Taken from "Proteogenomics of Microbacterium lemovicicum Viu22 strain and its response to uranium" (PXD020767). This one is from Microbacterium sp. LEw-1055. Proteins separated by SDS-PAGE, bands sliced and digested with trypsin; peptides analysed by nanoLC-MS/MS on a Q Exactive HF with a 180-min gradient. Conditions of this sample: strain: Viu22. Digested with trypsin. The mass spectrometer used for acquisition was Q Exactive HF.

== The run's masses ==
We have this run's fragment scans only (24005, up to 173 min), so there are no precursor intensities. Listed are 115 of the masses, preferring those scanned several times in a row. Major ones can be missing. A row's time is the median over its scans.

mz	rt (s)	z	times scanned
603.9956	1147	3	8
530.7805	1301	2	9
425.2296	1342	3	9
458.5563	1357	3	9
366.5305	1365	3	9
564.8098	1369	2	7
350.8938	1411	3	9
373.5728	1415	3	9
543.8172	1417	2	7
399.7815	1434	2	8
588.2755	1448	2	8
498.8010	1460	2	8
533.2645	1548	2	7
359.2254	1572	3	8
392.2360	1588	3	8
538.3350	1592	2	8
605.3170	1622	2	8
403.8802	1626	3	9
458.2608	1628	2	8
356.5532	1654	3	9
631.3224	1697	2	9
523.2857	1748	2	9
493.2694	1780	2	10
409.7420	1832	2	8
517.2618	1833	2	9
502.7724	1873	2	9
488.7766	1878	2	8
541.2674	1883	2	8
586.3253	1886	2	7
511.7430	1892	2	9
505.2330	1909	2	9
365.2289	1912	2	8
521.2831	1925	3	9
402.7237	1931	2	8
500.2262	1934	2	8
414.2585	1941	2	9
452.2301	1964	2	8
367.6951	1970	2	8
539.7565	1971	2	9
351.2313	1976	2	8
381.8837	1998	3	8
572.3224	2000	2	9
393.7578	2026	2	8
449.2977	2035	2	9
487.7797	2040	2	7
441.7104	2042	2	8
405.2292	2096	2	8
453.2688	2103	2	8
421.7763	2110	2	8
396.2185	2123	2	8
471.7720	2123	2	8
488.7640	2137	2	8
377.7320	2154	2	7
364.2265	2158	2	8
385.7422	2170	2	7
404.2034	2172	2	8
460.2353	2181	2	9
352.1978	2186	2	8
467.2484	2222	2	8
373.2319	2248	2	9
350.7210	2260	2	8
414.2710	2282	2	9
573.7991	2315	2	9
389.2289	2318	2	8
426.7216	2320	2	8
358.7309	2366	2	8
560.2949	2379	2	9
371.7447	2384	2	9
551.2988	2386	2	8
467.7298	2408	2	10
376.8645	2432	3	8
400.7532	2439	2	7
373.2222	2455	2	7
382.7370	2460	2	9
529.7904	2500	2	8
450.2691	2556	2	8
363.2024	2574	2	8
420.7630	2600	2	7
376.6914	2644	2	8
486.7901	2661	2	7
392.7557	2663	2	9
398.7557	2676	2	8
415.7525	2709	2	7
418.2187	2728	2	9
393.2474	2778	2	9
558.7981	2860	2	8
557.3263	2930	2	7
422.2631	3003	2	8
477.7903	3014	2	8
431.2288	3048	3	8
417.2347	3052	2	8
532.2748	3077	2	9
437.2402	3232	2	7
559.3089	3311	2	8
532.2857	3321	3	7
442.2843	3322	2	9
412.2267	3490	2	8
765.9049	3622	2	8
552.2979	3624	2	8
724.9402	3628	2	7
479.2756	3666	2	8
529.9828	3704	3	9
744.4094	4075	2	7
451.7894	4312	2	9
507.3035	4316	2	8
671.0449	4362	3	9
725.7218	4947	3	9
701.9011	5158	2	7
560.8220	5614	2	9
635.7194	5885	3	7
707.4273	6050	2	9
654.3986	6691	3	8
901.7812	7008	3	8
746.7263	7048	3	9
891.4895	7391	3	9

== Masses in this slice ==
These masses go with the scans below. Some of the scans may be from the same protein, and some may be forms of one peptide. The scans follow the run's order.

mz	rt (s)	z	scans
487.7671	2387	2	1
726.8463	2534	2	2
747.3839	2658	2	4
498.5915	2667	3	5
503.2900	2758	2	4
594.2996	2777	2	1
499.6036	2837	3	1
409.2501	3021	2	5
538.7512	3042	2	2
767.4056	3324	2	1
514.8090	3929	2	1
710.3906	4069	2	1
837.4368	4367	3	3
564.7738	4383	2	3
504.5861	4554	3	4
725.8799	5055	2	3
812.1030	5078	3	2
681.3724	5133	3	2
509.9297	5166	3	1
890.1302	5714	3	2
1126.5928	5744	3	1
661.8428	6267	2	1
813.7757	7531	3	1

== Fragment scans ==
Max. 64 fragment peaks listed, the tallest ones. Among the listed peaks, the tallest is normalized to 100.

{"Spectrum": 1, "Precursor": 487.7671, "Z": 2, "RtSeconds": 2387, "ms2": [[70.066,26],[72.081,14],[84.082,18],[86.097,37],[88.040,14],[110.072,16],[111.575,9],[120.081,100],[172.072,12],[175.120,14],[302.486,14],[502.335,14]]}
Peak identities: {"175.120": "y1", "502.335": "y4", "172.072": "b2", "86.097": "immonium L/I"}
Proposed peptide: NGATELLTR [0.80]

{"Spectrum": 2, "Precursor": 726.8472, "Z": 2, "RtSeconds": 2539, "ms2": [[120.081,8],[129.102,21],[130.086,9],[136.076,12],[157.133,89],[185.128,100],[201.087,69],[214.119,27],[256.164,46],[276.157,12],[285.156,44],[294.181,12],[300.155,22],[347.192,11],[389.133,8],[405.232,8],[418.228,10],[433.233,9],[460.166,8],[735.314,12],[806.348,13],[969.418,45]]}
Peak identities: {"276.157": "y2", "347.192": "y3", "418.228": "y4", "735.314": "y7", "806.348": "y8", "969.418": "y9", "185.128": "b2", "256.164": "b3", "129.102": "y1-H2O", "130.086": "y1-NH3", "157.133": "a2", "201.087": "int. AE", "300.155": "int. AEV", "389.133": "int. ASDD", "136.076": "immonium Y"}
Proposed peptide: ALAEVYASDDAAEK [0.99]

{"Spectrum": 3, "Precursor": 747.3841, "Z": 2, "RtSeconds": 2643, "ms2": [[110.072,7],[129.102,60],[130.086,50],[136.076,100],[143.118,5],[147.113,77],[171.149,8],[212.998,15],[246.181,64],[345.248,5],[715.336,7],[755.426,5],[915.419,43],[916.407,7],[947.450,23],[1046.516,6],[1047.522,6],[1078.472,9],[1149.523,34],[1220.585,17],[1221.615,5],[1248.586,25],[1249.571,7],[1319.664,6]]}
Peak identities: {"147.113": "y1", "246.181": "y2", "345.248": "y3", "715.336": "b6", "915.419": "b8", "1078.472": "b9", "1149.523": "b10", "1248.586": "b11", "129.102": "y1-H2O", "130.086": "y1-NH3", "1220.585": "a11", "136.076": "immonium Y"}
Proposed peptide: SDIRQDAEYAVVK [0.99]

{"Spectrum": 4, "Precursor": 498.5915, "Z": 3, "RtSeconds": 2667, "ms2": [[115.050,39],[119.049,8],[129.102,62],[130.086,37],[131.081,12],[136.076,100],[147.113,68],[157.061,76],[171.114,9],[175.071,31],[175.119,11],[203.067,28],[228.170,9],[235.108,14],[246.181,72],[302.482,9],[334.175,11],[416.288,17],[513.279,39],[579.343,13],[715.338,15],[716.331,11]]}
The same neutral mass as scan 3, at another charge and at about the same time. The peaks in common include that scan's b6, y1 and y2.
Peak identities: {"147.113": "y1", "246.181": "y2", "416.288": "y4", "203.067": "b2", "715.338": "b6", "129.102": "y1-H2O", "130.086": "y1-NH3", "228.170": "y2-H2O", "175.071": "a2", "171.114": "int. AV", "235.108": "int. YA", "334.175": "int. YAV", "513.279": "int. DIRQ", "136.076": "immonium Y"}
Proposed peptide: SDIRQDAEYAVVK [0.99]

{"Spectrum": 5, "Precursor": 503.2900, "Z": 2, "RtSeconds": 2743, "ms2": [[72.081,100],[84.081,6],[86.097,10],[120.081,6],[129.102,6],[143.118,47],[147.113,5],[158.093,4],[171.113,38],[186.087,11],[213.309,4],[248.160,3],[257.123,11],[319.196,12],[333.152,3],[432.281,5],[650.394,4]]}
Peak identities: {"147.113": "y1", "248.160": "y2", "319.196": "y3", "432.281": "y4", "171.113": "b2", "129.102": "y1-H2O", "143.118": "a2", "158.093": "int. AN-CO", "186.087": "int. AN", "257.123": "int. AAN", "333.152": "int. NAF", "72.081": "immonium V", "84.081": "immonium K-NH3", "86.097": "immonium L/I", "120.081": "immonium F"}
Proposed peptide: VAANAFLATK [0.99]
From: a variant or close relative of UDP-glucose 6-dehydrogenase (DC432_05145, A0A2T7WQZ0, Microbacterium testaceum)

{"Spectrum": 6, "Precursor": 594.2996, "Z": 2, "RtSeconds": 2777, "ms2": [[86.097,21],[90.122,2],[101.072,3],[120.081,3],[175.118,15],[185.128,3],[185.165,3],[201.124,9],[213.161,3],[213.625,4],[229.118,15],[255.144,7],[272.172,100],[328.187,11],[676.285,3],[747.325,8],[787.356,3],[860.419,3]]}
Peak identities: {"175.118": "y1", "272.172": "y2", "676.285": "y6", "747.325": "y7", "860.419": "y8", "229.118": "b2", "328.187": "b3", "255.144": "y2-NH3", "201.124": "a2", "185.128": "int. LA", "185.165": "int. VL-CO", "213.161": "int. VL", "86.097": "immonium L/I"}
Proposed peptide: LDVLASDSDPR [0.99]
From: MinD/ParA family protein (DC432_02575, A0A2T7WYK9, Microbacterium testaceum)

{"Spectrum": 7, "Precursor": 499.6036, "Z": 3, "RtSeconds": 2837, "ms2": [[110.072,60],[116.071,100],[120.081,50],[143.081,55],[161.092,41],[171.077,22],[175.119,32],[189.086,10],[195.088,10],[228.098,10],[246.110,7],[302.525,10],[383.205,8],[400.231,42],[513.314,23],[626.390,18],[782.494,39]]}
Peak identities: {"175.119": "y1", "400.231": "y3", "513.314": "y4", "626.390": "y5", "782.494": "y7", "189.086": "b2", "246.110": "b3", "383.205": "y3-NH3", "171.077": "b2-H2O", "228.098": "b3-H2O", "161.092": "a2", "195.088": "int. GH", "110.072": "immonium H", "120.081": "immonium F"}
Proposed peptide: STGAFGGHGVILPQR [0.99]

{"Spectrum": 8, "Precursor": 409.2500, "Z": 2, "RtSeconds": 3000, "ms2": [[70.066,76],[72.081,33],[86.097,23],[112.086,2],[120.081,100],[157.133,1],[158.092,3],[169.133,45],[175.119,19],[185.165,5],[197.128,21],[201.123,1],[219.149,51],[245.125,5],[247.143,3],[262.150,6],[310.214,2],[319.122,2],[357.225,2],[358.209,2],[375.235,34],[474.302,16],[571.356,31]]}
Peak identities: {"175.119": "y1", "262.150": "y2", "375.235": "y3", "474.302": "y4", "571.356": "y5", "247.143": "b2", "158.092": "y1-NH3", "245.125": "y2-NH3", "357.225": "y3-H2O", "358.209": "y3-NH3", "219.149": "a2", "169.133": "int. VP-CO", "197.128": "int. VP", "201.123": "int. LS", "310.214": "int. PVL", "70.066": "immonium P", "72.081": "immonium V", "86.097": "immonium L/I", "112.086": "immonium R-NH3", "120.081": "immonium F"}
Proposed peptide: FVPVLSR [0.99]
From: MinD/ParA family protein (DC432_02575, A0A2T7WYK9, Microbacterium testaceum)

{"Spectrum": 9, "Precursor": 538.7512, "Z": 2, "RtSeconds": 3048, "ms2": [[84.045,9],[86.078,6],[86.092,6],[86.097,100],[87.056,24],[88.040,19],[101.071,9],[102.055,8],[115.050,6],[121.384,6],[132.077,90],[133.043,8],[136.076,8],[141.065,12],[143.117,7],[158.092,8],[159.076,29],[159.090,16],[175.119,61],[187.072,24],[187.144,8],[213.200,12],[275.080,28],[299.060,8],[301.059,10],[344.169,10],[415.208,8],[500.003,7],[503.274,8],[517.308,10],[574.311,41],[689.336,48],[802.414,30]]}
Peak identities: {"175.119": "y1", "503.274": "y4", "574.311": "y5", "689.336": "y6", "802.414": "y7", "275.080": "b2", "158.092": "y1-NH3", "344.169": "y2-NH3", "415.208": "y3-NH3", "87.056": "a1", "159.076": "int. DA-CO", "187.072": "int. DA", "86.097": "immonium L/I", "88.040": "immonium D", "133.043": "immonium C(cam)", "159.090": "immonium W"}
Proposed peptide: NC[Carbamidomethyl]LDAAAWR [0.99]
From: a variant or close relative of UDP-glucose 6-dehydrogenase (DC432_05145, A0A2T7WQZ0, Microbacterium testaceum)

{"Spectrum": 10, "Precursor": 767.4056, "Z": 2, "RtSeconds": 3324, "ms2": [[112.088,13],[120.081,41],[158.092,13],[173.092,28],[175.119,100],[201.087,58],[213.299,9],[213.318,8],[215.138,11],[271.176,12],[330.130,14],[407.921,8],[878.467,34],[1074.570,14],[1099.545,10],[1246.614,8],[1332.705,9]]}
Peak identities: {"175.119": "y1", "878.467": "y8", "201.087": "b2", "330.130": "b3", "1099.545": "b11", "1246.614": "b12", "158.092": "y1-NH3", "271.176": "y2-NH3", "1074.570": "y10-NH3", "173.092": "a2", "112.088": "immonium R-NH3", "120.081": "immonium F"}
Proposed peptide: AEELGRGESVAFLR [0.90]
From: UDP-glucose 6-dehydrogenase (DC432_05145, A0A2T7WQZ0, Microbacterium testaceum)

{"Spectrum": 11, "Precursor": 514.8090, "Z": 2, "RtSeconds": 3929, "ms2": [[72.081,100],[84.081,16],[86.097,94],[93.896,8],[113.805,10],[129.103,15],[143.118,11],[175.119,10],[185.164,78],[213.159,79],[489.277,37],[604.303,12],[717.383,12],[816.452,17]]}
Peak identities: {"175.119": "y1", "489.277": "y5", "604.303": "y6", "717.383": "y7", "816.452": "y8", "213.159": "b2", "185.164": "a2", "72.081": "immonium V", "86.097": "immonium L/I"}
Proposed peptide: VLVIDSLGGR [0.99]

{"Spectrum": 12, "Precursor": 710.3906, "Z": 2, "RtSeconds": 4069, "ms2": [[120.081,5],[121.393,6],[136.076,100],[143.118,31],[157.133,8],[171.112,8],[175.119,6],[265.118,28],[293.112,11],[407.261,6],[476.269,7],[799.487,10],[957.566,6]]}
Peak identities: {"476.269": "y4", "799.487": "y7", "957.566": "y9", "171.112": "b2", "143.118": "a2", "265.118": "int. YE-CO", "293.112": "int. YE", "136.076": "immonium Y"}
Proposed peptide: AVYEGTPLLTVEK [0.90]

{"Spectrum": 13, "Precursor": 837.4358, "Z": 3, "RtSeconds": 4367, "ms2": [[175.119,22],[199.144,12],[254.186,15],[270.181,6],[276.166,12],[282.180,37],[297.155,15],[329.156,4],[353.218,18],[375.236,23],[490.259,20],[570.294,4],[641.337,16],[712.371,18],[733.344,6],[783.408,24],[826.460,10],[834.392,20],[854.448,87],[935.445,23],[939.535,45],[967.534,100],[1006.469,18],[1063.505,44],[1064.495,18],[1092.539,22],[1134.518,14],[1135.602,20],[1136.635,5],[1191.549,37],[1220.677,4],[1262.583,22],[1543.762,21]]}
Peak identities: {"175.119": "y1", "276.166": "y2", "375.236": "y3", "490.259": "y4", "733.344": "y6", "834.392": "y7", "935.445": "y8", "1006.469": "y9", "1063.505": "y10", "1134.518": "y11", "1191.549": "y12", "1262.583": "y13", "1543.762": "y16", "329.156": "b3", "570.294": "b6", "641.337": "b7", "712.371": "b8", "783.408": "b9", "854.448": "b10", "967.534": "b11", "1135.602": "b13", "939.535": "a11", "282.180": "int. AIP", "353.218": "int. AAIP"}
Proposed peptide: RGDVAAAAAAIPAIAGAGATTQDDVTR [0.99]

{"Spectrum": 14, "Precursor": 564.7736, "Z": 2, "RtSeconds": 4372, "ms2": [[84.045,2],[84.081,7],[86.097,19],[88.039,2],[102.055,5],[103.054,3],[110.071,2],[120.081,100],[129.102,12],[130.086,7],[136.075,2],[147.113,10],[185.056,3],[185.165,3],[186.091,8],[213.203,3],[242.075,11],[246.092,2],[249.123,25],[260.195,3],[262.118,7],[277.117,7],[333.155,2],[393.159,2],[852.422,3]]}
Peak identities: {"147.113": "y1", "260.195": "y2", "852.422": "y7", "277.117": "b2", "129.102": "y1-H2O", "130.086": "y1-NH3", "249.123": "a2", "246.092": "int. NM", "262.118": "int. FN", "333.155": "int. AFN", "393.159": "int. FNM", "84.045": "immonium E-H2O", "84.081": "immonium K-NH3", "86.097": "immonium L/I", "102.055": "immonium E", "120.081": "immonium F"}
Proposed peptide: FEEAFNMLK [0.90]
From: Transcription termination/antitermination protein NusG (nusG, A0A4Y3QNS8, Microbacterium testaceum)

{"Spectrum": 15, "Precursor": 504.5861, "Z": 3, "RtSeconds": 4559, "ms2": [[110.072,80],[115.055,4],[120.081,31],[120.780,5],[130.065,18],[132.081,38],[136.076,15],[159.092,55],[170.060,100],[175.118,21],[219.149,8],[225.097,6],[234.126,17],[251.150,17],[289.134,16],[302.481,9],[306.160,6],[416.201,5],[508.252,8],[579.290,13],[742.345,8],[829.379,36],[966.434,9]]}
Peak identities: {"175.118": "y1", "508.252": "y4", "579.290": "y5", "742.345": "y6", "829.379": "y7", "966.434": "y8", "306.160": "a2", "225.097": "int. HS", "251.150": "int. IH", "110.072": "immonium H", "120.081": "immonium F", "136.076": "immonium Y", "159.092": "immonium W"}
Proposed peptide: WFVIHSYAGFER [0.99]
From: Transcription termination/antitermination protein NusG (nusG, A0A4Y3QNS8, Microbacterium testaceum)

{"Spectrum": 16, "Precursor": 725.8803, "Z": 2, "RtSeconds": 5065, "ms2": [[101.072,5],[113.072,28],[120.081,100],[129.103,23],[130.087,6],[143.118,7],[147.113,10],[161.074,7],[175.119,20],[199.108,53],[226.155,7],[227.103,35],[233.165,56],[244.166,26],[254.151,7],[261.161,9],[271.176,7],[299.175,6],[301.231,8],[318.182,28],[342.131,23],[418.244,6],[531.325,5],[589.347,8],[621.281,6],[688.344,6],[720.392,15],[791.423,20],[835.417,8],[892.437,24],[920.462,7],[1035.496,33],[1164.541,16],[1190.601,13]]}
Peak identities: {"147.113": "y1", "244.166": "y2", "688.344": "y7", "835.417": "y8", "892.437": "y9", "1190.601": "y13", "261.161": "b2", "318.182": "b3", "129.103": "y1-H2O", "130.087": "y1-NH3", "226.155": "y2-H2O", "233.165": "a2", "299.175": "int. LGAG", "120.081": "immonium F"}
Proposed peptide: FLGAGIGFGGGC[Carbamidomethyl]LPK [0.99]
From: UDP-glucose 6-dehydrogenase (DC432_05145, A0A2T7WQZ0, Microbacterium testaceum)
Probably mixed in: GMPEDEAMAMIVR, 2+, precursor 725.33. Ions: y1 175.119, y5 589.347, y6 720.392, y7 791.423, y9 1035.496, y10 1164.541

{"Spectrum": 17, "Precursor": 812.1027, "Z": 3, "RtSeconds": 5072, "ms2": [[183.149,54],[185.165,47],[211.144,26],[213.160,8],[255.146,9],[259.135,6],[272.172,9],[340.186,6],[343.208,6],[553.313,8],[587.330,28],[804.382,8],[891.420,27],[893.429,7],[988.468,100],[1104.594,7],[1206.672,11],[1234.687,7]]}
Peak identities: {"272.172": "y2", "343.208": "y3", "587.330": "y5", "804.382": "y7", "891.420": "y8", "988.468": "y9", "213.160": "b2", "255.146": "y2-NH3", "185.165": "a2", "183.149": "int. PL-CO", "211.144": "int. PL", "340.186": "int. PLE", "553.313": "int. PLEGR"}
Proposed peptide: LVPLEGRPPSLSSLPSGC[Carbamidomethyl]PFAPR [0.90]

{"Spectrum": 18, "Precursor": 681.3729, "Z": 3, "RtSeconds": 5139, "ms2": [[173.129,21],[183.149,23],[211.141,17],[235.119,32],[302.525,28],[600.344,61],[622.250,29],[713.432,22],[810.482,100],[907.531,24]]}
Peak identities: {"600.344": "y5", "713.432": "y6", "810.482": "y7", "907.531": "y8", "622.250": "b6", "183.149": "int. PL-CO", "211.141": "int. PL", "235.119": "int. PH"}
Proposed peptide: DSANPHILSLSPPLNITPR [0.90]

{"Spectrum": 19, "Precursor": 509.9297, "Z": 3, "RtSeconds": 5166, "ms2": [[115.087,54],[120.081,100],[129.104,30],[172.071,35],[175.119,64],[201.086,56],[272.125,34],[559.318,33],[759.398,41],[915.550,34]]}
Peak identities: {"175.119": "y1", "559.318": "y5", "759.398": "y7", "172.071": "b2", "272.125": "int. AAE"}
Proposed peptide: GNAAAEAIAAEAEALR [0.90]

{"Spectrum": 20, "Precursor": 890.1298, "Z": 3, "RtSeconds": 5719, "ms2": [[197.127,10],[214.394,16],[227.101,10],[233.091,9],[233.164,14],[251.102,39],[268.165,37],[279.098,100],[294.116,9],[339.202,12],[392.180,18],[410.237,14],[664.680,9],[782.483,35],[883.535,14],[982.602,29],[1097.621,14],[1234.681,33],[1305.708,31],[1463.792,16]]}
Peak identities: {"782.483": "y7", "883.535": "y8", "982.602": "y9", "1097.621": "y10", "1234.681": "y11", "1305.708": "y12", "1463.792": "y14", "279.098": "b2", "392.180": "b3", "251.102": "a2", "197.127": "int. PV", "227.101": "int. EP", "268.165": "int. PVA", "339.202": "int. PVAA", "410.237": "int. PVAAA"}
Proposed peptide: YDLFGAEPVAAASAAHDVTPAQVVLR [0.90]

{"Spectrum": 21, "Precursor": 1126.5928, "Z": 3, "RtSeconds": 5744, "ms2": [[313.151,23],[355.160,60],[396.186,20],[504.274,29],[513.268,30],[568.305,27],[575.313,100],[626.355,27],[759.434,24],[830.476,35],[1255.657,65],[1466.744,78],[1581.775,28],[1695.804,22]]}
Peak identities: {"504.274": "y5", "575.313": "y6", "759.434": "y8", "830.476": "y9", "1255.657": "y13", "1466.744": "y15", "1581.775": "y16", "1695.804": "y17", "568.305": "b6-H2O", "313.151": "int. PTN", "355.160": "int. PEQ"}
Proposed peptide: QVTASVPTNTVIISATVNDPNPEQAAAIANSVGK [0.60]

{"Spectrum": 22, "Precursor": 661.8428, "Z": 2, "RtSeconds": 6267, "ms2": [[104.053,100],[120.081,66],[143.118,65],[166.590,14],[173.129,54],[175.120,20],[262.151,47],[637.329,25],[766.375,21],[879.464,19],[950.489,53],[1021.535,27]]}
Peak identities: {"175.120": "y1", "262.151": "y2", "637.329": "y5", "766.375": "y6", "879.464": "y7", "950.489": "y8", "1021.535": "y9", "143.118": "a2", "104.053": "immonium M", "120.081": "immonium F"}
Proposed peptide: GLMAALEFVESR [0.99]

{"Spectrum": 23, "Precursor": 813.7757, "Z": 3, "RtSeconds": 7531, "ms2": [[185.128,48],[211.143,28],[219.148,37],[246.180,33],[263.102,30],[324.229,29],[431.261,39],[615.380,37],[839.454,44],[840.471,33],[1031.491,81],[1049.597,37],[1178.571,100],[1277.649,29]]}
Peak identities: {"246.180": "y2", "431.261": "y4", "615.380": "y6", "1031.491": "y10", "1178.571": "y11", "1277.649": "y12", "185.128": "b2", "839.454": "b9", "1049.597": "b11", "211.143": "int. PL", "263.102": "int. FD", "324.229": "int. PLI"}
Proposed peptide: LALELGGNAPLIVFDDADLANAVK [0.90]

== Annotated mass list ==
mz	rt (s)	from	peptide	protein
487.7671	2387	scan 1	NGATELLTR (uncertain)	-
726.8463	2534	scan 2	ALAEVYASDDAAEK	-
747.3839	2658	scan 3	SDIRQDAEYAVVK	-
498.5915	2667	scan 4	SDIRQDAEYAVVK	-
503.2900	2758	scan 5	VAANAFLATK	a variant or close relative of UDP-glucose 6-dehydrogenase (A0A2T7WQZ0)
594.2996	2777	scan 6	LDVLASDSDPR	MinD/ParA family protein (A0A2T7WYK9)
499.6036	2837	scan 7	STGAFGGHGVILPQR	-
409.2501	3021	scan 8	FVPVLSR	MinD/ParA family protein (A0A2T7WYK9)
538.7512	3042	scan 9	NC[Carbamidomethyl]LDAAAWR	a variant or close relative of UDP-glucose 6-dehydrogenase (A0A2T7WQZ0)
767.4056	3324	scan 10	AEELGRGESVAFLR	UDP-glucose 6-dehydrogenase (A0A2T7WQZ0)
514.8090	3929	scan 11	VLVIDSLGGR	-
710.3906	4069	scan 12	AVYEGTPLLTVEK	-
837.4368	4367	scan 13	RGDVAAAAAAIPAIAGAGATTQDDVTR	-
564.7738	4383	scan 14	FEEAFNMLK	nusG
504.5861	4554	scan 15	WFVIHSYAGFER	nusG
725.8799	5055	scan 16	FLGAGIGFGGGC[Carbamidomethyl]LPK	UDP-glucose 6-dehydrogenase (A0A2T7WQZ0)
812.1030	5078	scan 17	LVPLEGRPPSLSSLPSGC[Carbamidomethyl]PFAPR	-
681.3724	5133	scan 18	DSANPHILSLSPPLNITPR	-
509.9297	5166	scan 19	GNAAAEAIAAEAEALR	-
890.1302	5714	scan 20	YDLFGAEPVAAASAAHDVTPAQVVLR	-
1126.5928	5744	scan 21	QVTASVPTNTVIISATVNDPNPEQAAAIANSVGK (uncertain)	-
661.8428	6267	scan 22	GLMAALEFVESR	-
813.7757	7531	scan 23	LALELGGNAPLIVFDDADLANAVK	-

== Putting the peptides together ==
- Scans 5, 9, 10 and 16: 4 peptides of UDP-glucose 6-dehydrogenase (DC432_05145, A0A2T7WQZ0, Microbacterium testaceum) or of its close relatives.
- Scans 6 and 8: 2 peptides of MinD/ParA family protein (DC432_02575, A0A2T7WYK9, Microbacterium testaceum). These scans cover residues 91-97 and 173-183 of its 339 residues.
- Scans 14 and 15: 2 peptides of Transcription termination/antitermination protein NusG (nusG, A0A4Y3QNS8, Microbacterium testaceum). These scans cover residues 181-192 and 276-284 of its 370 residues.